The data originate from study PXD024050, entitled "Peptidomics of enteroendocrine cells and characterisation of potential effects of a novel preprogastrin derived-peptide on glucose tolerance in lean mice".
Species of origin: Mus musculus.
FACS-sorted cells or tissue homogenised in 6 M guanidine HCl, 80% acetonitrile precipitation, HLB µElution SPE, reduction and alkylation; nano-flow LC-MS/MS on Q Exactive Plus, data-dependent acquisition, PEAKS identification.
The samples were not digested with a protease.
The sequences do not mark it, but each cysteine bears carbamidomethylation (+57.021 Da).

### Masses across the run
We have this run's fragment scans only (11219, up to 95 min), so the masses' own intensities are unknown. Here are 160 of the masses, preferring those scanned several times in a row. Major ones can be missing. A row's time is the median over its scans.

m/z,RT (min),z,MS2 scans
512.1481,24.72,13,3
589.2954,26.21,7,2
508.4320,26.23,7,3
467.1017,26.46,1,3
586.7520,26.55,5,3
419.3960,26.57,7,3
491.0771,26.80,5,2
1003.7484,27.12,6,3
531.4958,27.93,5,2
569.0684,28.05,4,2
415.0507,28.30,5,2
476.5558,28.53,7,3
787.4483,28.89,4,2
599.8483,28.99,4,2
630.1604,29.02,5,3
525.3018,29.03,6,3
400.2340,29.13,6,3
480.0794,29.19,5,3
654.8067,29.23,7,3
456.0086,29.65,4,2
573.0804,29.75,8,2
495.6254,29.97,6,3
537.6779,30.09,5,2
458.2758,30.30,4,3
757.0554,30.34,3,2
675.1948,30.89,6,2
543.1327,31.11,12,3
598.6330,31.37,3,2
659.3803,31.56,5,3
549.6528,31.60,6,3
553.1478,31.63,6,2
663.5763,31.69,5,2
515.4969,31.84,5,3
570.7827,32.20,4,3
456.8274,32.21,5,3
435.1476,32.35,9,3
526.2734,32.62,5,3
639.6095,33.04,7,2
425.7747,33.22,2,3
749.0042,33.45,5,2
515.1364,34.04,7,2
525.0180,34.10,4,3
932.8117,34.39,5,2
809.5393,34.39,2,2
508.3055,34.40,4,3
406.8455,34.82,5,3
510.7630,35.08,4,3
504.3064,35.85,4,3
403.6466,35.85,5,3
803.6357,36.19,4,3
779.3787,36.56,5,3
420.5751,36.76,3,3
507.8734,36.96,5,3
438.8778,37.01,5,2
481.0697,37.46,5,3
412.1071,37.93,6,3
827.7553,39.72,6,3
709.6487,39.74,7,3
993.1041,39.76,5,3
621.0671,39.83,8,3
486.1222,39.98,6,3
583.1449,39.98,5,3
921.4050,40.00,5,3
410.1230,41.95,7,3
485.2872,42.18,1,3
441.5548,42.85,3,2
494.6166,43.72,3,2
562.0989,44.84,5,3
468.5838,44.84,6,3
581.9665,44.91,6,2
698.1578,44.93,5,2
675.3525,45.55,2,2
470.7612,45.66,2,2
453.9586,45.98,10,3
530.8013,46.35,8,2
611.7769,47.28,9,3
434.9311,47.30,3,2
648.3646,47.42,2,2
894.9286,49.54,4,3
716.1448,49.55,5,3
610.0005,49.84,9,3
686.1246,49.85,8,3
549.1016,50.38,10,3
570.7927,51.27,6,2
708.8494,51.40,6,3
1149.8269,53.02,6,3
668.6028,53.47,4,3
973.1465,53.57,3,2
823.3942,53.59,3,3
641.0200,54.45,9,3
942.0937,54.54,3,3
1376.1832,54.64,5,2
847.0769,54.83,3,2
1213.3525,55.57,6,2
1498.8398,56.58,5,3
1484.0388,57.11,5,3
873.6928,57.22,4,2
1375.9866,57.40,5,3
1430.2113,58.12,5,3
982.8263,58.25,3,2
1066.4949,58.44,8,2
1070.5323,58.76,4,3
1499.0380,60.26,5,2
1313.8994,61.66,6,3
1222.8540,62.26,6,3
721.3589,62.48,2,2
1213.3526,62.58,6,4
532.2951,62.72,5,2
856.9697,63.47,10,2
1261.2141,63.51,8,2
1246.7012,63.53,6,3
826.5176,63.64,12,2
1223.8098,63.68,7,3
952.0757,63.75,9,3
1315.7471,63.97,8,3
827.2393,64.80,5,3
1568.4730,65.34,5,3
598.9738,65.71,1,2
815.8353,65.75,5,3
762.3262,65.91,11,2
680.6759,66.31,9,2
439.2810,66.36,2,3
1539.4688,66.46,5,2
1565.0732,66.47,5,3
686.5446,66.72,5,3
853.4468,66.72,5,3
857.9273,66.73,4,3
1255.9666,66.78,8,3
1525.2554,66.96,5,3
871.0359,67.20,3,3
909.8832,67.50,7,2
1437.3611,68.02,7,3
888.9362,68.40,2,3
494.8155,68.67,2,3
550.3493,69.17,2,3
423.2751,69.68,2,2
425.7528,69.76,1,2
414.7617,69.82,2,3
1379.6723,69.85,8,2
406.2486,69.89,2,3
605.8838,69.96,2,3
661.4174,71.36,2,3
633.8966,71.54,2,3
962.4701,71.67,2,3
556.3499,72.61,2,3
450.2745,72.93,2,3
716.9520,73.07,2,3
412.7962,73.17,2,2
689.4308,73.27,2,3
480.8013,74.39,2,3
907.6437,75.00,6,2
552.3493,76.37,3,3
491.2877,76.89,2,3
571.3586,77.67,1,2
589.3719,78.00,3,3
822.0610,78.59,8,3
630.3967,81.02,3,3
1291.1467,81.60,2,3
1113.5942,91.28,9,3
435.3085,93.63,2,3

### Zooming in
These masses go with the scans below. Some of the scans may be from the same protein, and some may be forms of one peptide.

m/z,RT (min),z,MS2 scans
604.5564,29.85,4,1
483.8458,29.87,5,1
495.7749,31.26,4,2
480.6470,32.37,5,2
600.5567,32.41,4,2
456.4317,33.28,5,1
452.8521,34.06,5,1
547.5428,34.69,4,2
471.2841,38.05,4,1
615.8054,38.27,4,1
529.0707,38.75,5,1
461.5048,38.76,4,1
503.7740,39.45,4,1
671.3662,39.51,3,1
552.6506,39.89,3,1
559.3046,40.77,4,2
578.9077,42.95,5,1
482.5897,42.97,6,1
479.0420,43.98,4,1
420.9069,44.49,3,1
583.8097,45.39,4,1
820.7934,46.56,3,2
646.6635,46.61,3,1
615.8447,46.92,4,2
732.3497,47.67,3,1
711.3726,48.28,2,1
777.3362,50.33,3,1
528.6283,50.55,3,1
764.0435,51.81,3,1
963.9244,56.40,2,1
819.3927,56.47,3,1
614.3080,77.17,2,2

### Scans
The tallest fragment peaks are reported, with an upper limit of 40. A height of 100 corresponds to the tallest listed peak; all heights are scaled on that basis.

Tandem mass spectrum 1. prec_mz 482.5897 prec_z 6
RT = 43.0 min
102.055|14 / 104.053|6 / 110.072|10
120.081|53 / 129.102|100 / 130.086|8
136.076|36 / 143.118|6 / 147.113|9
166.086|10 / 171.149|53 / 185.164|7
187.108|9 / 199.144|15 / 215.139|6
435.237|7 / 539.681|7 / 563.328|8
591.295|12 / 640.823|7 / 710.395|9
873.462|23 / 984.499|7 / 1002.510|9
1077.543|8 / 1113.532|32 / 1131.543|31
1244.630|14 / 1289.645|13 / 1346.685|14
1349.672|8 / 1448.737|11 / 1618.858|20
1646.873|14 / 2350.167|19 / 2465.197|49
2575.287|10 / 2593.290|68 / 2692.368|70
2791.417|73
Peptide: VVVKDYGKESQAKDVIEEYFKCKK (confident)
Source protein: Small ribosomal subunit protein eS12 (Rps12, P63323)
Fragment ions: 102.055 is immonium E, 120.081 is immonium F, 129.102 is y1-H2O+, 130.086 is y1-NH3+, 136.076 is immonium Y, 147.113 is y1+, 171.149 is a2+, 199.144 is b2+, 435.237 is y3+, 563.328 is y4+, 710.395 is y5+, 873.462 is y6+, 984.499 is y7-H2O+, 1002.510 is y7+, 1113.532 is y8-H2O+, 1131.543 is y8+, 1244.630 is y9+, 1346.685 is y22++, 1646.873 is b15+, 2350.167 is y19+, 2465.197 is y20+, 2575.287 is y21-H2O+, 2593.290 is y21+, 2692.368 is y22+, 2791.417 is y23+

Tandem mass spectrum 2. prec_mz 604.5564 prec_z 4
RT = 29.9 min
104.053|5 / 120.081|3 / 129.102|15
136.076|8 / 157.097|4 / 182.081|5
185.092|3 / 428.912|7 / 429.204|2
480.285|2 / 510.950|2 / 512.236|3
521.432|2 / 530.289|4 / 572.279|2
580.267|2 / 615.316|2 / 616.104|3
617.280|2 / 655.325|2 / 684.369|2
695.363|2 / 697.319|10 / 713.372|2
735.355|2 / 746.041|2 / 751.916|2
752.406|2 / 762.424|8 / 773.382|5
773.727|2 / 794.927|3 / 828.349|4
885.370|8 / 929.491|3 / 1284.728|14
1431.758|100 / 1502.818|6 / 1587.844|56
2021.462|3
Peptide: PSIVGRPRHQGVM(ox)VGMGQKDSY (probable)
Source protein: Actin, cytoplasmic 1 (Actb, P60710) (or a close relative)
Fragment ions: 104.053 is immonium M, 136.076 is immonium Y, 157.097 is a2+, 182.081 is y1+, 185.092 is b2+, 428.912 is b12+++, 510.950 is b14+++, 512.236 is y4+, 697.319 is y6+, 773.382 is y21+++, 828.349 is y7+, 885.370 is y8+, 1284.728 is b12+, 1431.758 is b13+, 1587.844 is b15+

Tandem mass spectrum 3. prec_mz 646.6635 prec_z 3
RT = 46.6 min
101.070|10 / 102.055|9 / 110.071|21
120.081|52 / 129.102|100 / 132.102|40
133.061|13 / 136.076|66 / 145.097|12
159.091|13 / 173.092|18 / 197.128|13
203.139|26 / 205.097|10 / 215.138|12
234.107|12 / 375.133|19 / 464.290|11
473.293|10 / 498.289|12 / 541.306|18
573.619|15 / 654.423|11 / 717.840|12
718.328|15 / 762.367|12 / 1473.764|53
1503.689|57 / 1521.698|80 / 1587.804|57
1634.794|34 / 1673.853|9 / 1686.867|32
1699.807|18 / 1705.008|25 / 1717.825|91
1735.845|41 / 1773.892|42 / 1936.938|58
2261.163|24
Peptide: LERAAKMNDSFGGGSLTAL (probable)
Source protein: ATP synthase F(1) complex subunit alpha, mitochondrial (Atp5f1a, Q03265)
Fragment ions: 102.055 is immonium E, 120.081 is immonium F, 132.102 is y1+, 203.139 is y2+, 215.138 is a2+, 541.306 is b5+, 717.840 is b14++, 1503.689 is b15-H2O+, 1521.698 is b15+, 1634.794 is b16+, 1717.825 is b17-H2O+, 1735.845 is b17+

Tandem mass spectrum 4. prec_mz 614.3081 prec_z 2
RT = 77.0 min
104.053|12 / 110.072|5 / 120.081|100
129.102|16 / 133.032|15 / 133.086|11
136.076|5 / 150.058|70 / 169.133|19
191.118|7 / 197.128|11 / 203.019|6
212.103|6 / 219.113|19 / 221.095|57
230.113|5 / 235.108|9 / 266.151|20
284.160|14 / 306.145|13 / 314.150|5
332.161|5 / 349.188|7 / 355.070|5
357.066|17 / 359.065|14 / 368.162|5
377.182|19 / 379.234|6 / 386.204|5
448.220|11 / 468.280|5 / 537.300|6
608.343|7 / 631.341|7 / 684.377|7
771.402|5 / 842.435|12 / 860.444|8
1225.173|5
Peptide: FSPVSIASAFAM (confident)
Source protein: Alpha-1-antiproteinase (SERPINA1, P34955, Bos taurus), a common contaminant
Fragment ions: 104.053 is immonium M, 120.081 is immonium F, 150.058 is y1+, 169.133 is internal-PV-CO, 191.118 is internal-AF-CO, 197.128 is internal-PV, 212.103 is internal-ASA-H2O, 219.113 is internal-AF, 221.095 is y2+, 230.113 is internal-ASA, 235.108 is b2+, 266.151 is internal-SPV-H2O, 284.160 is internal-SPV, 306.145 is internal-SAF, 314.150 is b3-H2O+, 332.161 is b3+, 368.162 is y3+, 377.182 is internal-ASAF, 468.280 is internal-PVSIA, 631.341 is b6+, 684.377 is b7-H2O+, 771.402 is b8-H2O+, 842.435 is b9-H2O+, 860.444 is b9+

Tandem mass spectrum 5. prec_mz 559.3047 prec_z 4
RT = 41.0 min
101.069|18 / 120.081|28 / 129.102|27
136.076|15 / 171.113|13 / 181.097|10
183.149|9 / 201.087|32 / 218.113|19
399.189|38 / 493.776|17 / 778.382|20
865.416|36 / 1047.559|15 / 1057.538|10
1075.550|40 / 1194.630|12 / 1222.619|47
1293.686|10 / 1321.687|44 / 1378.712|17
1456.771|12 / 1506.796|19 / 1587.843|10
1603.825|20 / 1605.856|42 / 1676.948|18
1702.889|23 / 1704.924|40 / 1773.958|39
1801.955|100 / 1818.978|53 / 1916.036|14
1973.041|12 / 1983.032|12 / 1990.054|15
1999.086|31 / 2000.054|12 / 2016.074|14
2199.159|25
Peptide: YDRNTKSPLFVGKVVNPTQA (confident)
Source protein: Alpha-1-antiproteinase (SERPINA1, P34955, Bos taurus), a common contaminant
Fragment ions: 101.069 is immonium Q, 120.081 is immonium F, 136.076 is immonium Y, 201.087 is y2-NH3+, 218.113 is y2+, 399.189 is y4-NH3+, 778.382 is b6+, 865.416 is b7+, 1047.559 is a9+, 1057.538 is b9-H2O+, 1075.550 is b9+, 1194.630 is a10+, 1222.619 is b10+, 1293.686 is a11+, 1321.687 is b11+, 1378.712 is b12+, 1506.796 is b13+, 1605.856 is b14+, 1676.948 is a15+, 1704.924 is b15+, 1801.955 is b16-NH3+, 1818.978 is b16+, 1916.036 is b17+, 1999.086 is b18-H2O+, 2000.054 is b18-NH3+

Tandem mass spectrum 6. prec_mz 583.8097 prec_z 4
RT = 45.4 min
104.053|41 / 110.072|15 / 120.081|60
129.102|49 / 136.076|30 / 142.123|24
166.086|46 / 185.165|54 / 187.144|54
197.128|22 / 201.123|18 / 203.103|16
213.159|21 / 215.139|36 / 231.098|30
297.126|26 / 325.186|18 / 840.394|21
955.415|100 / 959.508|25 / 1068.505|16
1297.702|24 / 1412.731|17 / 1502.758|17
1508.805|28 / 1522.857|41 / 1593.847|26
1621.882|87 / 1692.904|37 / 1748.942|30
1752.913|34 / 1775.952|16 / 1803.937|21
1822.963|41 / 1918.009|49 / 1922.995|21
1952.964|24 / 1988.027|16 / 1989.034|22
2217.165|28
Peptide: LTEAPLNPKANREKMTQIMF (probable)
Source protein: Actin, cytoplasmic 1 (Actb, P60710) (or a close relative)
Fragment ions: 104.053 is immonium M, 120.081 is immonium F, 166.086 is y1+, 187.144 is a2+, 197.128 is b2-H2O+, 215.139 is b2+, 297.126 is y2+, 325.186 is internal-PLN, 959.508 is y16++, 1593.847 is y13+, 1803.937 is y15-NH3+, 1918.009 is y16+, 1922.995 is b17+, 1989.034 is y17+

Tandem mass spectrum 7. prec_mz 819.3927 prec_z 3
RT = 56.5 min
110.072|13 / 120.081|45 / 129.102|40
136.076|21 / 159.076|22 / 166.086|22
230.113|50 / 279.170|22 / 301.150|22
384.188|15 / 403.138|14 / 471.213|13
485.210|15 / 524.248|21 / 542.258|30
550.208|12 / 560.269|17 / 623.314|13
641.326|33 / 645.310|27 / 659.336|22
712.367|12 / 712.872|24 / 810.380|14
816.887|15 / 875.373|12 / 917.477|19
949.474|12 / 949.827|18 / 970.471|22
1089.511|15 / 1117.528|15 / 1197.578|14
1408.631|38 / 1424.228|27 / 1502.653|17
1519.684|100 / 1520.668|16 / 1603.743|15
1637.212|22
Peptide: SAAATSAVPAPNHQPEVFCNQIF (probable)
Source protein: Aldehyde dehydrogenase, mitochondrial (Aldh2, P47738)
Fragment ions: 110.072 is immonium H, 120.081 is immonium F, 159.076 is b2+, 166.086 is y1+, 230.113 is b3+, 279.170 is y2+, 301.150 is b4+, 384.188 is b5-H2O+, 403.138 is internal-CNQ, 542.258 is b7-H2O+, 550.208 is internal-FCNQ, 560.269 is b7+, 641.326 is b8-H2O+, 645.310 is internal-PAPNHQ, 659.336 is b8+, 1089.511 is b21++

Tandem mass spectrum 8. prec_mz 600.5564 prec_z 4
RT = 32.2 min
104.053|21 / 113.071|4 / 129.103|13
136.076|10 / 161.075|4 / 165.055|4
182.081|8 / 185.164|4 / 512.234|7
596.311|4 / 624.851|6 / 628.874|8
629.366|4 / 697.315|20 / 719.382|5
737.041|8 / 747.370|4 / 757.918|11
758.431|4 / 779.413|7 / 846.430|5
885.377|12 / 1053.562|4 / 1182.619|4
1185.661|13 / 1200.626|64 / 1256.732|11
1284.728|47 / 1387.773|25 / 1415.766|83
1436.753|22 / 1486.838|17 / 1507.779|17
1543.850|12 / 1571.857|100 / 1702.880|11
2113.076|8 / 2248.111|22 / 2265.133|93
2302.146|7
Against scan 2, this peptide measures about 16.00 Da lighter. Shared peaks include scan 2's b12+, y1+, y4+, y6+ and y8+. Shifted by that mass: that scan's b13+ to 1415.766, b15+ to 1571.857.
Peptide: PSIVGRPRHQGVMVGMGQKDSY (probable)
Source protein: Actin, cytoplasmic 1 (Actb, P60710) (or a close relative)
Fragment ions: 104.053 is immonium M, 136.076 is immonium Y, 182.081 is y1+, 512.234 is y4+, 697.315 is y6+, 757.918 is b14++, 885.377 is y8+, 1185.661 is b11+, 1256.732 is a12+, 1284.728 is b12+, 1387.773 is a13+, 1415.766 is b13+, 1571.857 is b15+, 2113.076 is b20-H2O+, 2302.146 is y21+

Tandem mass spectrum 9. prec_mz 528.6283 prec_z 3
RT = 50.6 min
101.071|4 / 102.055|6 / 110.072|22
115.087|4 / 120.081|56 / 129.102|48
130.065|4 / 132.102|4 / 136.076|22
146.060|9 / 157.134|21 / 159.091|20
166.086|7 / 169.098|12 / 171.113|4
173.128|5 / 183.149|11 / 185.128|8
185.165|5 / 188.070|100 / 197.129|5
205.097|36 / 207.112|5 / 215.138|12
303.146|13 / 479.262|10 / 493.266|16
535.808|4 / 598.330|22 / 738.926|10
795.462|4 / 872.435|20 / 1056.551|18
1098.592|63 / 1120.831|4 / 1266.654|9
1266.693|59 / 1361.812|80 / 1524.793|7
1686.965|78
Peptide: VAYSHTGRIIPAIW (confident)
Source protein: Endoplasmic reticulum-Golgi intermediate compartment protein 1 (Ergic1, Q9DC16)
Fragment ions: 110.072 is immonium H, 136.076 is immonium Y, 159.091 is immonium W, 171.113 is b2+, 205.097 is y1+, 493.266 is b9++, 598.330 is b11++, 872.435 is b8+, 1098.592 is b10+, 1266.693 is b12+

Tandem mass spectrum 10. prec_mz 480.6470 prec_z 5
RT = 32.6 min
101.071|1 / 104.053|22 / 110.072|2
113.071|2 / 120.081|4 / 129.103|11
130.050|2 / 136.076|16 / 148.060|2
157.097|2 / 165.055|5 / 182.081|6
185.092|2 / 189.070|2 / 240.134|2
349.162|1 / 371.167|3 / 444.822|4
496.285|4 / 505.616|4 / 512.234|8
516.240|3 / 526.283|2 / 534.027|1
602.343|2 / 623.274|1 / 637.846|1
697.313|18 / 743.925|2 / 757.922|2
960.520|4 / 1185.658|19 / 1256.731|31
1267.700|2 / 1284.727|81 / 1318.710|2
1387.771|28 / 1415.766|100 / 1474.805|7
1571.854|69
Same neutral mass as scan 8, at another charge and at about the same time. Recurring here: scan 8's b11+, b12+, b13+, b14++, b15+, y1+, y4+ and y6+.
Peptide: PSIVGRPRHQGVMVGMGQKDSY (probable)
Source protein: Actin, cytoplasmic 1 (Actb, P60710) (or a close relative)
Fragment ions: 101.071 is immonium Q, 104.053 is immonium M, 110.072 is immonium H, 136.076 is immonium Y, 157.097 is a2+, 182.081 is y1+, 185.092 is b2+, 189.070 is internal-GM, 349.162 is y6++, 505.616 is b14+++, 512.234 is y4+, 697.313 is y6+, 757.922 is b14++, 1185.658 is b11+, 1256.731 is a12+, 1267.700 is b12-NH3+, 1284.727 is b12+, 1387.771 is a13+, 1415.766 is b13+, 1571.854 is b15+

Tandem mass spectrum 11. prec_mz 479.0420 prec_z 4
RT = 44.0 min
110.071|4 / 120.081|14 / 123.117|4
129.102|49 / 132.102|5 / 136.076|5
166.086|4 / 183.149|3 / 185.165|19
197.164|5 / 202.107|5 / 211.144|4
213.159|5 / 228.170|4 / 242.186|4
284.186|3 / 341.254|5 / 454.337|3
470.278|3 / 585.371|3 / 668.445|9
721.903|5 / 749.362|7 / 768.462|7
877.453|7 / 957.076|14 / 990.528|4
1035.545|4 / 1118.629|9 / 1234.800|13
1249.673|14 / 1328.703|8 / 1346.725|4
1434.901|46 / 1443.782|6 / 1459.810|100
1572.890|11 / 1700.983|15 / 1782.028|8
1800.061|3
Peptide: LVKIPLMKIKSMRENL (confident)
Source protein: Pepsin A-5 (Pga5, Q9D106)
Fragment ions: 132.102 is y1+, 183.149 is internal-IP-CO, 185.165 is a2+, 211.144 is internal-IP, 213.159 is b2+, 228.170 is internal-VK, 242.186 is internal-KI, 341.254 is b3+, 454.337 is b4+, 470.278 is internal-PLMK, 749.362 is y6+, 877.453 is y7+, 957.076 is prec++, 990.528 is y8+, 1118.629 is y9+, 1234.800 is b11-NH3+, 1249.673 is y10+, 1459.810 is y12+, 1572.890 is y13+, 1700.983 is y14+, 1782.028 is b15+, 1800.061 is y15+

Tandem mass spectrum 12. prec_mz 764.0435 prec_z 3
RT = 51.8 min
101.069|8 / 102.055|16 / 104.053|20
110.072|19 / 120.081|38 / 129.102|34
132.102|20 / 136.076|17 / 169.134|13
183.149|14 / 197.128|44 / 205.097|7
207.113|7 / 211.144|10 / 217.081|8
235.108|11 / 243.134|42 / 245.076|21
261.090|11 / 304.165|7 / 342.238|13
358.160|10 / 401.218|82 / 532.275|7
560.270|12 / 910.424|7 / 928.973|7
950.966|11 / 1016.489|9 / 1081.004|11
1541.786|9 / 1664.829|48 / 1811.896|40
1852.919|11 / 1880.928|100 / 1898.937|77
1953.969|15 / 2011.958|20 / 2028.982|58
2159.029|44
Peptide: DEIYKQKMGRTSLNFSMEL (probable)
Source protein: Sulfotransferase 1C2 (Sult1c2, Q9D939)
Fragment ions: 101.069 is immonium Q, 102.055 is immonium E, 104.053 is immonium M, 120.081 is immonium F, 132.102 is y1+, 136.076 is immonium Y, 207.113 is internal-FS-CO, 217.081 is a2+, 235.108 is internal-FS, 243.134 is y2-H2O+, 245.076 is b2+, 261.090 is internal-ME, 358.160 is b3+, 1664.829 is b14+, 1811.896 is b15+, 1880.928 is b16-H2O+, 1898.937 is b16+, 2011.958 is b17-H2O+, 2159.029 is b18+

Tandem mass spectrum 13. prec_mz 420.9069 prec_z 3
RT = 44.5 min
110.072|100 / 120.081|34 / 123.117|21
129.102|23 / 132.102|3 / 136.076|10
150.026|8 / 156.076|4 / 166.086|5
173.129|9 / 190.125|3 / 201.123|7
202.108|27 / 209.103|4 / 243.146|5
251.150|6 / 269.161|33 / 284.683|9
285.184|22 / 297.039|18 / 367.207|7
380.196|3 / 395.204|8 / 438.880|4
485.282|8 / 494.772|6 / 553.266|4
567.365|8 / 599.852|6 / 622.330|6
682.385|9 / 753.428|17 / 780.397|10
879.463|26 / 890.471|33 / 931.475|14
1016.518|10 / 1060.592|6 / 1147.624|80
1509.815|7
Peptide: ISGLHASINVHL (confident)
Source protein: ERO1-like protein alpha (Ero1a, Q8R180)
Fragment ions: 110.072 is immonium H, 132.102 is y1+, 173.129 is a2+, 201.123 is b2+, 209.103 is internal-HA, 251.150 is y2-H2O+, 269.161 is y2+, 395.204 is internal-SGLH, 682.385 is y6+, 753.428 is y7+, 890.471 is y8+, 1060.592 is y10+, 1147.624 is y11+

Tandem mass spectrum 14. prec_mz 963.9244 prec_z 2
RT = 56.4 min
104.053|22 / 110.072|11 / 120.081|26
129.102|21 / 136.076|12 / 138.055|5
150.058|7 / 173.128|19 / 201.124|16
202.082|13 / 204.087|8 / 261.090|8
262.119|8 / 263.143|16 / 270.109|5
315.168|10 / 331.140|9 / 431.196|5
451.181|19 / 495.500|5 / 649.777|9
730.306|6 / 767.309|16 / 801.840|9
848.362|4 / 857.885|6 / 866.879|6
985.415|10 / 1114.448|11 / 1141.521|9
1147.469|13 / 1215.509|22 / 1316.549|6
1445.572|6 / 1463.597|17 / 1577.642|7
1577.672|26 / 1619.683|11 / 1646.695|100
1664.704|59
Peptide: LGMESCGIHETTFNSIM (confident)
Source protein: Actin, cytoplasmic 1 (Actb, P60710) (or a close relative)
Fragment ions: 104.053 is immonium M, 110.072 is immonium H, 120.081 is immonium F, 150.058 is y1+, 173.128 is internal-SI-CO, 201.124 is internal-SI, 202.082 is internal-NS, 261.090 is internal-ME, 262.119 is internal-FN, 263.143 is y2+, 315.168 is internal-NSI, 331.140 is internal-CGI, 431.196 is b4+, 649.777 is b12-H2O++, 848.362 is b8+, 985.415 is b9+, 1215.509 is b11+, 1316.549 is b12+, 1577.672 is b14+, 1646.695 is b15-H2O+, 1664.704 is b15+

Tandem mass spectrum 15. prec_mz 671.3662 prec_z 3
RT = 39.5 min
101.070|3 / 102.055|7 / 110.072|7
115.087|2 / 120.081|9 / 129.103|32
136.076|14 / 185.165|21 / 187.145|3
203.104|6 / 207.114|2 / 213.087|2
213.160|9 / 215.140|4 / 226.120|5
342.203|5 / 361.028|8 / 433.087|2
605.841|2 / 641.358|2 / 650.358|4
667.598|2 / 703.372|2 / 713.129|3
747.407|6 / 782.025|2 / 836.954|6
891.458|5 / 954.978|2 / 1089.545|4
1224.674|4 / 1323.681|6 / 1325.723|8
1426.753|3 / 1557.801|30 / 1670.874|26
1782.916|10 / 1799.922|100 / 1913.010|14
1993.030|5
Peptide: VIEIMTDRGSGKKRGFAF (probable)
Source protein: Heterogeneous nuclear ribonucleoprotein A1 (Hnrnpa1, P49312)
Fragment ions: 102.055 is immonium E, 120.081 is immonium F, 185.165 is a2+, 213.160 is b2+, 342.203 is b3+, 605.841 is y11++, 891.458 is y16-H2O++, 1325.723 is y12+, 1426.753 is y13+, 1557.801 is y14+, 1670.874 is y15+, 1782.916 is y16-NH3+, 1799.922 is y16+, 1913.010 is y17+

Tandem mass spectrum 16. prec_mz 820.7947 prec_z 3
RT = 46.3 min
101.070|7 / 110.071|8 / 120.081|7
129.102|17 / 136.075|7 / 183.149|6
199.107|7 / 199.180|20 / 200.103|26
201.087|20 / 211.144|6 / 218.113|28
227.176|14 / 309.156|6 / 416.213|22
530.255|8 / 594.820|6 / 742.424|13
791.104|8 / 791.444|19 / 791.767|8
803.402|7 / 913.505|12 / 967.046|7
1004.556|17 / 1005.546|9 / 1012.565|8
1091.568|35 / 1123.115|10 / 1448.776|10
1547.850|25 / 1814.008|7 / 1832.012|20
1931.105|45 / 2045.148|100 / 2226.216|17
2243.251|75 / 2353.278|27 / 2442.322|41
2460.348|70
Relative to scan 5, this peptide measures about 226.17 Da heavier. Recurring here: scan 5's y2+. Shifted by that mass: scan 5's b6+ to 1004.556 (b8+ here), b7+ to 1091.568 (b9+ here), b10+ to 1448.776 (b12+ here), b11+ to 1547.850 (b13+ here), b14+ to 1832.012 (b16+ here).
Peptide: ILYDRNTKSPLFVGKVVNPTQA (probable)
Source protein: Alpha-1-antiproteinase (SERPINA1, P34955, Bos taurus), a common contaminant
Fragment ions: 101.070 is immonium Q, 120.081 is immonium F, 136.075 is immonium Y, 183.149 is internal-PL-CO, 199.107 is internal-PT, 199.180 is a2+, 200.103 is y2-H2O+, 201.087 is y2-NH3+, 211.144 is internal-PL, 218.113 is y2+, 227.176 is b2+, 416.213 is y4+, 530.255 is y5+, 594.820 is b10++, 913.505 is y9+, 1004.556 is b8+, 1012.565 is y10+, 1091.568 is b9+, 1448.776 is b12+, 1547.850 is b13+, 1814.008 is b16-H2O+, 1832.012 is b16+, 1931.105 is b17+, 2045.148 is b18+, 2226.216 is b20-NH3+, 2243.251 is b20+, 2353.278 is b21-H2O+, 2460.348 is prec+

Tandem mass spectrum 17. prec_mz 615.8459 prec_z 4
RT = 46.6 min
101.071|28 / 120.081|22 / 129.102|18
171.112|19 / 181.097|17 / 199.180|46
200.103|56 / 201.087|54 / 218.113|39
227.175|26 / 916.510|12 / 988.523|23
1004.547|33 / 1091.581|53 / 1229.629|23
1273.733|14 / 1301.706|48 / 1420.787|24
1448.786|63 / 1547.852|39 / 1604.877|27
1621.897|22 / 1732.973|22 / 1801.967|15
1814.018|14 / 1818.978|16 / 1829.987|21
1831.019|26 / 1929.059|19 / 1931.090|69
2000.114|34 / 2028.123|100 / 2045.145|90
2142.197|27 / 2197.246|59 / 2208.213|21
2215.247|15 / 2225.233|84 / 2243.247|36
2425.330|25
Same neutral mass as scan 16, at another charge and at about the same time. Shared peaks include that scan's b8+, b9+, b12+, b13+, b17+, b18+, b20+ and y2+.
Peptide: ILYDRNTKSPLFVGKVVNPTQA (confident)
Source protein: Alpha-1-antiproteinase (SERPINA1, P34955, Bos taurus), a common contaminant
Fragment ions: 101.071 is immonium Q, 120.081 is immonium F, 199.180 is a2+, 200.103 is y2-H2O+, 201.087 is y2-NH3+, 218.113 is y2+, 227.175 is b2+, 1004.547 is b8+, 1091.581 is b9+, 1301.706 is b11+, 1420.787 is a12+, 1448.786 is b12+, 1547.852 is b13+, 1604.877 is b14+, 1732.973 is b15+, 1814.018 is b16-H2O+, 1931.090 is b17+, 2028.123 is b18-NH3+, 2045.145 is b18+, 2142.197 is b19+, 2215.247 is a20+, 2225.233 is b20-H2O+, 2243.247 is b20+

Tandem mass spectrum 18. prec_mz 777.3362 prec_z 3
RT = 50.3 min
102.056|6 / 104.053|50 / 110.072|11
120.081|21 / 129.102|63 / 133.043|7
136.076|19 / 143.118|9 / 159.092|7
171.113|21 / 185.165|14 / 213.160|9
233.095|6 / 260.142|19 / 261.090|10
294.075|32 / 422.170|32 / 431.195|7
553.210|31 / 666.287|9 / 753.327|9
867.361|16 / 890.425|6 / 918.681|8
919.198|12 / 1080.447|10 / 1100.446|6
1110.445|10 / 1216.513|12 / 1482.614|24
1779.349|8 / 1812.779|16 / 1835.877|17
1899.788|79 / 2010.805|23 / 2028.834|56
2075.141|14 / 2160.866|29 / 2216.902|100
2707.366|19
Compared with scan 14, this peptide measures about 403.15 Da heavier. Shared peaks include that scan's b4+. Shifted by that mass: that scan's y1+ to 553.210 (y4+ here), y2+ to 666.287 (y5+ here).
Peptide: LGMESCGIHETTFNSIMKCD (confident)
Source protein: Actin, cytoplasmic 1 (Actb, P60710) (or a close relative)
Fragment ions: 102.056 is immonium E, 104.053 is immonium M, 110.072 is immonium H, 120.081 is immonium F, 133.043 is immonium C(cam), 143.118 is a2+, 171.113 is b2+, 233.095 is internal-ME-CO, 260.142 is internal-MK, 261.090 is internal-ME, 294.075 is y2+, 422.170 is y3+, 431.195 is b4+, 553.210 is y4+, 666.287 is y5+, 753.327 is y6+, 867.361 is y7+, 1080.447 is y18++, 1100.446 is y19-NH3++, 1216.513 is y10+, 1482.614 is y12+, 1812.779 is y15+, 1899.788 is y16+, 2010.805 is y17-H2O+, 2028.834 is y17+, 2216.902 is y19+

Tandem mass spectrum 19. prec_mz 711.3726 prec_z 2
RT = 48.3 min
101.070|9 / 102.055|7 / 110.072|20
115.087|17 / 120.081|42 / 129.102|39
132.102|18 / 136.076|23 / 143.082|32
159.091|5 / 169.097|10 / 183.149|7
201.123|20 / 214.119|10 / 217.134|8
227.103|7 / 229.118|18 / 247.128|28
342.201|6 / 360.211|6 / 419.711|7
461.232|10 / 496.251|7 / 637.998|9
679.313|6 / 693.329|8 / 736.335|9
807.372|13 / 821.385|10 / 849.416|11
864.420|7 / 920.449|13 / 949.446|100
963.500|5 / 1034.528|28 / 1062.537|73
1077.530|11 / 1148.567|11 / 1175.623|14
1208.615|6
Peptide: AAAGGVEHQQLLDL (confident)
Source protein: Cytochrome b-c1 complex subunit 1, mitochondrial (Uqcrc1, Q9CZ13)
Fragment ions: 101.070 is immonium Q, 102.055 is immonium E, 110.072 is immonium H, 115.087 is a2+, 132.102 is y1+, 143.082 is b2+, 214.119 is b3+, 229.118 is y2-H2O+, 247.128 is y2+, 342.201 is y3-H2O+, 360.211 is y3+, 693.329 is b8+, 821.385 is b9+, 949.446 is b10+, 1062.537 is b11+, 1175.623 is b12+, 1208.615 is y11+

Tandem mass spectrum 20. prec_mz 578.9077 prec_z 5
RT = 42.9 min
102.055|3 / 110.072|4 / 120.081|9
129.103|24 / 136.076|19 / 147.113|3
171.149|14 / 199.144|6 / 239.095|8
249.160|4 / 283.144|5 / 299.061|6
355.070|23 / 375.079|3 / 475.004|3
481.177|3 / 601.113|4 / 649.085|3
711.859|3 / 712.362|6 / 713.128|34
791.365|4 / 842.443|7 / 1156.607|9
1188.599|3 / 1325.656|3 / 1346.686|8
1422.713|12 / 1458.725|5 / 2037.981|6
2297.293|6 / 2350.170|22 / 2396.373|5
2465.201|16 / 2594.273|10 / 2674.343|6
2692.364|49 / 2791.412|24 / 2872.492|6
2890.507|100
The same neutral mass as scan 1, at another charge and at about the same time. Recurring here: that scan's b2+, y1+, y19+, y20+, y22+, y22++ and y23+.
Peptide: VVVKDYGKESQAKDVIEEYFKCKK (probable)
Source protein: Small ribosomal subunit protein eS12 (Rps12, P63323)
Fragment ions: 102.055 is immonium E, 120.081 is immonium F, 129.103 is y1-H2O+, 136.076 is immonium Y, 147.113 is y1+, 171.149 is a2+, 199.144 is b2+, 1346.686 is y22++, 1458.725 is y11+, 2350.170 is y19+, 2465.201 is y20+, 2674.343 is y22-H2O+, 2692.364 is y22+, 2791.412 is y23+, 2890.507 is prec+

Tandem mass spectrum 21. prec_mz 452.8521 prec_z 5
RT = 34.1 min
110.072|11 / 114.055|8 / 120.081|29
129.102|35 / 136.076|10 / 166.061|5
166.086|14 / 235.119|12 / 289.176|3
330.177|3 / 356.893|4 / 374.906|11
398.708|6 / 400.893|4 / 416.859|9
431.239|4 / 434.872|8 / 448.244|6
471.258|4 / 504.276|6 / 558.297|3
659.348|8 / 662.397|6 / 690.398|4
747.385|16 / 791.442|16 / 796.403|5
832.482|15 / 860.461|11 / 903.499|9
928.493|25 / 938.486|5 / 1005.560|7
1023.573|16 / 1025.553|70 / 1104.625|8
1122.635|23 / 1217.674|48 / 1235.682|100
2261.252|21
Peptide: (ac)-AVKVHTTKRGDPHELRNIF (probable)
Source protein: Electrogenic aspartate/glutamate antiporter SLC25A12, mitochondrial (Slc25a12, Q8BH59)
Fragment ions: 110.072 is immonium H, 114.055 is b1+, 120.081 is immonium F, 166.086 is y1+, 235.119 is internal-PH, 289.176 is b5++, 504.276 is y8-H2O++, 662.397 is y5+, 747.385 is internal-PHELRN, 791.442 is y6+, 928.493 is y7+, 1025.553 is y8+, 1217.674 is b11-H2O+, 1235.682 is b11+

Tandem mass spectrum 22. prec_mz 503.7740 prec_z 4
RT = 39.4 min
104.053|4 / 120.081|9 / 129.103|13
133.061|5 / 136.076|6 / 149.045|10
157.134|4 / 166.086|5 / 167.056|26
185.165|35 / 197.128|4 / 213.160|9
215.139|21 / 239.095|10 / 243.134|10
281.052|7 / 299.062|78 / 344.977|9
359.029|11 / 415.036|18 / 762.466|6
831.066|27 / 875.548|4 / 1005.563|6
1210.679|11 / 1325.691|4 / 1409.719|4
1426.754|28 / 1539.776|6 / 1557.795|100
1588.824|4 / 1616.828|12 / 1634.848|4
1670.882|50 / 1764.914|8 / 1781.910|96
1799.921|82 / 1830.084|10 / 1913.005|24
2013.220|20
The same neutral mass as scan 15, in a different charge state and at about the same time. Shared peaks include scan 15's b2+, y13+, y14+, y15+, y16+ and y17+.
Peptide: VIEIMTDRGSGKKRGFAF (probable)
Source protein: Heterogeneous nuclear ribonucleoprotein A1 (Hnrnpa1, P49312)
Fragment ions: 104.053 is immonium M, 120.081 is immonium F, 166.086 is y1+, 185.165 is a2+, 213.160 is b2+, 215.139 is internal-IE-CO, 243.134 is internal-IE, 1210.679 is y11+, 1409.719 is y13-NH3+, 1426.754 is y13+, 1539.776 is y14-H2O+, 1557.795 is y14+, 1670.882 is y15+, 1781.910 is y16-H2O+, 1799.921 is y16+, 1913.005 is y17+

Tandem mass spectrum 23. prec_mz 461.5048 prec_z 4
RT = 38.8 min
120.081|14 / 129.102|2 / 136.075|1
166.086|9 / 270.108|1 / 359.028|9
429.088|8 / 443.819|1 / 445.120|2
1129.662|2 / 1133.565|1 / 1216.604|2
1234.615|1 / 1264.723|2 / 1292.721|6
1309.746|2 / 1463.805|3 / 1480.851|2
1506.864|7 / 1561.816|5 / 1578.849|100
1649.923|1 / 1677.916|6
Peptide: LLRRPPGREAYPGDVF (probable)
Source protein: ATP synthase F(1) complex subunit alpha, mitochondrial (Atp5f1a, Q03265)
Fragment ions: 120.081 is immonium F, 136.075 is immonium Y, 166.086 is y1+, 270.108 is internal-PGD, 1129.662 is b10-NH3+, 1292.721 is b11-NH3+, 1309.746 is b11+, 1561.816 is b14-NH3+, 1578.849 is b14+, 1649.923 is a15+, 1677.916 is b15+

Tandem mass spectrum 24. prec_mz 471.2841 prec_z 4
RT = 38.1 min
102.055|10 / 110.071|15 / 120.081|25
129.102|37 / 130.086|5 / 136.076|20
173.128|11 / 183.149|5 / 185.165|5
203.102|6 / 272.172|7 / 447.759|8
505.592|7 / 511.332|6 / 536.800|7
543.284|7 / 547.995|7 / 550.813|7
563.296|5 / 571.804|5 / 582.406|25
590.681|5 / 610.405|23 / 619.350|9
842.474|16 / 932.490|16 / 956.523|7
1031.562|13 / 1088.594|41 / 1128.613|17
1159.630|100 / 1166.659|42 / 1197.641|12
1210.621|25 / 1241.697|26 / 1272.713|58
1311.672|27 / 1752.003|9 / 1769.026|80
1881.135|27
Peptide: IQRLVIAGHLLRSYRS (probable)
Source protein: Short-chain specific acyl-CoA dehydrogenase, mitochondrial (Acads, Q07417)
Fragment ions: 110.071 is immonium H, 136.076 is immonium Y, 447.759 is y7++, 511.332 is b4+, 571.804 is y10-NH3++, 582.406 is a5+, 610.405 is b5+, 1031.562 is y8+, 1088.594 is y9+, 1159.630 is y10+, 1272.713 is y11+, 1752.003 is y15-NH3+, 1769.026 is y15+

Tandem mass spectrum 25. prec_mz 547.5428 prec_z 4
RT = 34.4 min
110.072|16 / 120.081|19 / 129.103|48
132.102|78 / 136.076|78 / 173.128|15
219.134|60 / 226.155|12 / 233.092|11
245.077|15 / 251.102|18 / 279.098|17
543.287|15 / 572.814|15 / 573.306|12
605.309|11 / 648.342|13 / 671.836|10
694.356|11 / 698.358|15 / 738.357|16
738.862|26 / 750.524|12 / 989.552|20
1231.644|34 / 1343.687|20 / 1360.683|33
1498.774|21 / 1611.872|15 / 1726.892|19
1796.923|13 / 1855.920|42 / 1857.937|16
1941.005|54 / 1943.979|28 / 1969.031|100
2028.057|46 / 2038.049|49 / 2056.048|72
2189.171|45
Peptide: APKKDSPHKSYMKIDELSL (probable)
Source protein: MICOS complex subunit Mic26 (Apoo, Q9DCZ4)
Fragment ions: 110.072 is immonium H, 132.102 is y1+, 136.076 is immonium Y, 219.134 is y2+, 226.155 is internal-PK, 233.092 is internal-SY-H2O, 245.077 is internal-DE, 251.102 is internal-SY, 543.287 is prec-NH3++++, 989.552 is b9+, 1498.774 is b13+, 1611.872 is b14+, 1726.892 is b15+, 1855.920 is b16+, 1969.031 is b17+, 2028.057 is a18+, 2038.049 is b18-H2O+, 2056.048 is b18+

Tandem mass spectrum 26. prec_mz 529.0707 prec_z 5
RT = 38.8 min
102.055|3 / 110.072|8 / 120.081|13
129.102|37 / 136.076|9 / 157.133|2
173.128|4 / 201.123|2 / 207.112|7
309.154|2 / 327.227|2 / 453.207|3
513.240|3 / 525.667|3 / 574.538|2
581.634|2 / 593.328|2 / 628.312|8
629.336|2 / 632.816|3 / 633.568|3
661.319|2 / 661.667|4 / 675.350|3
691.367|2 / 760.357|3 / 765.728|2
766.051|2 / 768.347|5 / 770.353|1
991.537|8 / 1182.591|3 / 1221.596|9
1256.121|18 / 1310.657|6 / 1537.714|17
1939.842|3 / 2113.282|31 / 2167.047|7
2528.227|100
Peptide: ISFKGKWEKPFEMKHTTERDF (probable)
Source protein: Alpha-1-antiproteinase (SERPINA1, P34955, Bos taurus), a common contaminant
Fragment ions: 102.055 is immonium E, 110.072 is immonium H, 120.081 is immonium F, 173.128 is a2+, 201.123 is b2+, 453.207 is y7++, 513.240 is y12+++, 525.667 is prec-NH3^5, 760.357 is y12-H2O++, 768.347 is y6+, 1256.121 is y20-NH3++, 1537.714 is y12+, 2528.227 is y20+

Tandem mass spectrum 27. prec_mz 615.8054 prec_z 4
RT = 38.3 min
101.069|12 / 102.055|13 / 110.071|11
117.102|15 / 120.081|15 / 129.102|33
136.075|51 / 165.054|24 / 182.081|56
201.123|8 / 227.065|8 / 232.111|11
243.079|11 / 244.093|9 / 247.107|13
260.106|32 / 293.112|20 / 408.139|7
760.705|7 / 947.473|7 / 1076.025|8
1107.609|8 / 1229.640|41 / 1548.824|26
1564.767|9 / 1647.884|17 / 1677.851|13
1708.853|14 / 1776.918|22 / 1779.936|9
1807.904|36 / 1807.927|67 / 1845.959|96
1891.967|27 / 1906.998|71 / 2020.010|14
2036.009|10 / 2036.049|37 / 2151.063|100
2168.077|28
Peptide: VCVTCSKKLAGQRFTAVEDQY (probable)
Source protein: Four and a half LIM domains protein 1 (Fhl1, P97447)
Fragment ions: 101.069 is immonium Q, 102.055 is immonium E, 120.081 is immonium F, 136.075 is immonium Y, 182.081 is y1+, 201.123 is internal-VT, 232.111 is a2+, 244.093 is internal-DQ, 260.106 is b2+, 293.112 is y2-NH3+, 408.139 is y3-NH3+, 1076.025 is b19++, 1779.936 is a16+, 1807.927 is b16+, 1906.998 is b17+, 2036.049 is b18+, 2151.063 is b19+

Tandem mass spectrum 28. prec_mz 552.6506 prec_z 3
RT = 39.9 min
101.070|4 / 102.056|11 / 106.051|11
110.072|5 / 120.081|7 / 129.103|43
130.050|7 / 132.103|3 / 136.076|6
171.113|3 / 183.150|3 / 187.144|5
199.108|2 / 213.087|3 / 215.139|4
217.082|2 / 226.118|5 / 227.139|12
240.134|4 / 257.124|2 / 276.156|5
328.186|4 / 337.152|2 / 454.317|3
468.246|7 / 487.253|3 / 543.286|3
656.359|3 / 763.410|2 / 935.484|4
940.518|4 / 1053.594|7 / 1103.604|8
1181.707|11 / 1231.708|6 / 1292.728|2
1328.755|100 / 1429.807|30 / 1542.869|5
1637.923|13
Peptide: (ac)-ALTPELSRQTKLKE (probable)
Source protein: Sulfotransferase 1C2 (Sult1c2, Q9D939)
Fragment ions: 101.070 is immonium Q, 102.056 is immonium E, 130.050 is y1-H2O+, 171.113 is internal-TP-CO, 187.144 is internal-LT-CO, 199.108 is internal-TP, 215.139 is internal-LT, 227.139 is b2+, 276.156 is y2+, 328.186 is b3+, 656.359 is y11-NH3++, 1231.708 is y10+, 1328.755 is y11+, 1429.807 is y12+, 1542.869 is y13+

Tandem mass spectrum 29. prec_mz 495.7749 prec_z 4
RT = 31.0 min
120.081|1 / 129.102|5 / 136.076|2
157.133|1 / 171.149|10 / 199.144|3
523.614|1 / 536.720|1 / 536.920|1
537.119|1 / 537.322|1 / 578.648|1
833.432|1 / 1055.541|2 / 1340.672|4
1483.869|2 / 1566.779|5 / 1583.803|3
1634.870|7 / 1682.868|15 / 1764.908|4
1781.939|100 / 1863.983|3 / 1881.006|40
Peptide: VVVVKDRETQRSRGFGF (probable)
Source protein: RNA-binding protein 3 (Rbm3, O89086) (or a close relative)
Fragment ions: 120.081 is immonium F, 171.149 is a2+, 199.144 is b2+, 833.432 is y14-NH3++, 1055.541 is y9+, 1340.672 is y11+, 1566.779 is y13-NH3+, 1583.803 is y13+, 1682.868 is y14+, 1764.908 is y15-NH3+, 1781.939 is y15+, 1863.983 is y16-NH3+, 1881.006 is y16+

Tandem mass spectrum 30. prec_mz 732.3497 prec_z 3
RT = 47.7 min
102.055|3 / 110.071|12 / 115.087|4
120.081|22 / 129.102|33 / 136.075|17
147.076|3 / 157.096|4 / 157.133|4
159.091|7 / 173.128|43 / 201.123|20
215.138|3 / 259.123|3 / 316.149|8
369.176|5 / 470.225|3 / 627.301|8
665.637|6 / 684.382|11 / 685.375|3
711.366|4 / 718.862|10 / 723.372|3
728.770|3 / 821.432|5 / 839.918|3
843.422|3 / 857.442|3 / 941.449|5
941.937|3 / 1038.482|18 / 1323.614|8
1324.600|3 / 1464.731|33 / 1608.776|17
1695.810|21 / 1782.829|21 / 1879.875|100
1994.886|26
Peptide: SIDPSSGDIWVGCHPNGQRL (confident)
Source protein: Serum paraoxonase/arylesterase 2 (Pon2, Q62086)
Fragment ions: 110.071 is immonium H, 129.102 is internal-VG-CO, 157.096 is internal-VG, 159.091 is immonium W, 173.128 is a2+, 201.123 is b2+, 316.149 is b3+, 627.301 is y17+++, 665.637 is y18+++, 684.382 is y6+, 718.862 is y12++, 821.432 is y7+, 1038.482 is y9+, 1323.614 is y11+, 1608.776 is y14+, 1695.810 is y15+, 1782.829 is y16+, 1879.875 is y17+, 1994.886 is y18+

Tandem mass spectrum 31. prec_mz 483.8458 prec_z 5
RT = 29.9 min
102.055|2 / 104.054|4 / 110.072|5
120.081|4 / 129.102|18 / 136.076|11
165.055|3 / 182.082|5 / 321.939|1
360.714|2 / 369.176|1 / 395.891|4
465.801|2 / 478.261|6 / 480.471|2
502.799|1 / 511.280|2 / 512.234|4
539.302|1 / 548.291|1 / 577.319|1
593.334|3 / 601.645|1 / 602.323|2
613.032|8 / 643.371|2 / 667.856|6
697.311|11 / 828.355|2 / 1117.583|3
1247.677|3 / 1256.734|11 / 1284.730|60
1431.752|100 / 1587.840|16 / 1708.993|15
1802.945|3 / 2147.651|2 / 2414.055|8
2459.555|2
Same neutral mass as scan 2, at another charge and at about the same time. The peaks in common include that scan's b12+, b13+, b15+, y1+, y4+, y6+ and y7+.
Peptide: PSIVGRPRHQGVM(ox)VGMGQKDSY (likely); else PSIVGRPRHQGVMVGM(ox)GQKDSY (unlikely)
Localization is not certain.
Source protein: Actin, cytoplasmic 1 (Actb, P60710) (or a close relative)
Fragment ions (top candidate): 104.054 is immonium M, 110.072 is immonium H, 136.076 is immonium Y, 182.082 is y1+, 395.891 is b11+++, 512.234 is y4+, 593.334 is b11++, 697.311 is y6+, 828.355 is y7+, 1117.583 is b21++, 1256.734 is a12+, 1284.730 is b12+, 1431.752 is b13+, 1587.840 is b15+

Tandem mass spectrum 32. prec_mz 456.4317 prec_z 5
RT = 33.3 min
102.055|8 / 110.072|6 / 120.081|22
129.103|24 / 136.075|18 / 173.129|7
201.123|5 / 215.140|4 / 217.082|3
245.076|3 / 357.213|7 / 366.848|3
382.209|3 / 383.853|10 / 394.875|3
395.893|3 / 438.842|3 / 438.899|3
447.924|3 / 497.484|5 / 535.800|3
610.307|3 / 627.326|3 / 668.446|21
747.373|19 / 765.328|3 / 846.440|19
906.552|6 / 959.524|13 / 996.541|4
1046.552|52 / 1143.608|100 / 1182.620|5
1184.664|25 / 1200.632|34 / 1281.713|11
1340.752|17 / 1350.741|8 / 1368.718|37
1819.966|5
Peptide: ITKQEYDEAGPSIVHRKCF (confident)
Source protein: Actin, alpha skeletal muscle (Acta1, P68134)
Fragment ions: 102.055 is immonium E, 110.072 is immonium H, 120.081 is immonium F, 136.075 is immonium Y, 173.129 is internal-SI-CO, 201.123 is internal-SI, 215.140 is b2+, 217.082 is internal-DE-CO, 245.076 is internal-DE, 382.209 is b6++, 610.307 is y4+, 627.326 is y11-H2O++, 747.373 is y5+, 846.440 is y6+, 959.524 is y7+, 1046.552 is y8+, 1143.608 is y9+, 1182.620 is y10-H2O+, 1200.632 is y10+

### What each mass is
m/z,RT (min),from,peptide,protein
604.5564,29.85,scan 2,PSIVGRPRHQGVM(ox)VGMGQKDSY,Actb (or a close relative)
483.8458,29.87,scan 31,PSIVGRPRHQGVM(ox)VGMGQKDSY (site uncertain),Actb (or a close relative)
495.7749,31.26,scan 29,VVVVKDRETQRSRGFGF,Rbm3 (or a close relative)
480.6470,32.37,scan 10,PSIVGRPRHQGVMVGMGQKDSY,Actb (or a close relative)
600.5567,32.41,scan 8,PSIVGRPRHQGVMVGMGQKDSY,Actb (or a close relative)
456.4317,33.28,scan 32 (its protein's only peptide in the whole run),ITKQEYDEAGPSIVHRKCF,Acta1 (rests on one peptide)
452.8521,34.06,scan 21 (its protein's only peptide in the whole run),(ac)-AVKVHTTKRGDPHELRNIF,Slc25a12 (rests on one peptide)
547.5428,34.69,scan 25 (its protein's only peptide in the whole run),APKKDSPHKSYMKIDELSL,Apoo (rests on one peptide)
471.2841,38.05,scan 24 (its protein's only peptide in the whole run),IQRLVIAGHLLRSYRS,Acads (rests on one peptide)
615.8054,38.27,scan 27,VCVTCSKKLAGQRFTAVEDQY,Fhl1
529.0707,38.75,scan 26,ISFKGKWEKPFEMKHTTERDF,"SERPINA1 of Bos taurus, a contaminant"
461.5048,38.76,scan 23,LLRRPPGREAYPGDVF,Atp5f1a
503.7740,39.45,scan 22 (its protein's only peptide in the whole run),VIEIMTDRGSGKKRGFAF,Hnrnpa1 (rests on one peptide)
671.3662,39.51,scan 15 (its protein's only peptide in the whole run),VIEIMTDRGSGKKRGFAF,Hnrnpa1 (rests on one peptide)
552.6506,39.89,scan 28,(ac)-ALTPELSRQTKLKE,Sult1c2
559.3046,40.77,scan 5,YDRNTKSPLFVGKVVNPTQA,"SERPINA1 of Bos taurus, a contaminant"
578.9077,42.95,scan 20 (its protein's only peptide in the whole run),VVVKDYGKESQAKDVIEEYFKCKK,Rps12 (rests on one peptide)
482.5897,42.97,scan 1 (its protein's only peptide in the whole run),VVVKDYGKESQAKDVIEEYFKCKK,Rps12 (rests on one peptide)
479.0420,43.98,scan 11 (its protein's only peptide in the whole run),LVKIPLMKIKSMRENL,Pga5 (rests on one peptide)
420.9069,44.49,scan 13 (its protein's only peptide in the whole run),ISGLHASINVHL,Ero1a (rests on one peptide)
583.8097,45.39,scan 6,LTEAPLNPKANREKMTQIMF,Actb (or a close relative)
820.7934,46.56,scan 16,ILYDRNTKSPLFVGKVVNPTQA,"SERPINA1 of Bos taurus, a contaminant"
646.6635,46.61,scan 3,LERAAKMNDSFGGGSLTAL,Atp5f1a
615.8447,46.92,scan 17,ILYDRNTKSPLFVGKVVNPTQA,"SERPINA1 of Bos taurus, a contaminant"
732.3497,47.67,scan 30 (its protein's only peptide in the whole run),SIDPSSGDIWVGCHPNGQRL,Pon2 (rests on one peptide)
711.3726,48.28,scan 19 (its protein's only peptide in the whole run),AAAGGVEHQQLLDL,Uqcrc1 (rests on one peptide)
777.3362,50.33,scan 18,LGMESCGIHETTFNSIMKCD,Actb (or a close relative)
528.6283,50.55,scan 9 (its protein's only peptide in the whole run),VAYSHTGRIIPAIW,Ergic1 (rests on one peptide)
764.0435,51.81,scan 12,DEIYKQKMGRTSLNFSMEL,Sult1c2
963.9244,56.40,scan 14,LGMESCGIHETTFNSIM,Actb (or a close relative)
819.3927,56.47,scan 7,SAAATSAVPAPNHQPEVFCNQIF,Aldh2
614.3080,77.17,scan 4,FSPVSIASAFAM,"SERPINA1 of Bos taurus, a contaminant"

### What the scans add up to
- Scans 2, 6, 8, 10, 14, 18 and 31: 4 peptides of Actin, cytoplasmic 1 (Actb, P60710). These scans cover residues 32-53, 105-124 and 267-286 of its 375 residues. Each could also come from a close relative.
- Scans 3 and 23: 2 peptides of ATP synthase F(1) complex subunit alpha, mitochondrial (Atp5f1a, Q03265). These scans cover residues 327-342 and 349-367 of its 553 residues.
- Scans 4, 5, 16, 17 and 26: 4 peptides of Alpha-1-antiproteinase (SERPINA1, P34955, Bos taurus), a common contaminant. These scans cover residues 74-85, 210-230 and 395-416 of its 416 residues.
- Scans 12 and 28: 2 peptides of Sulfotransferase 1C2 (Sult1c2, Q9D939). These scans cover residues 2-15 and 278-296 of its 296 residues.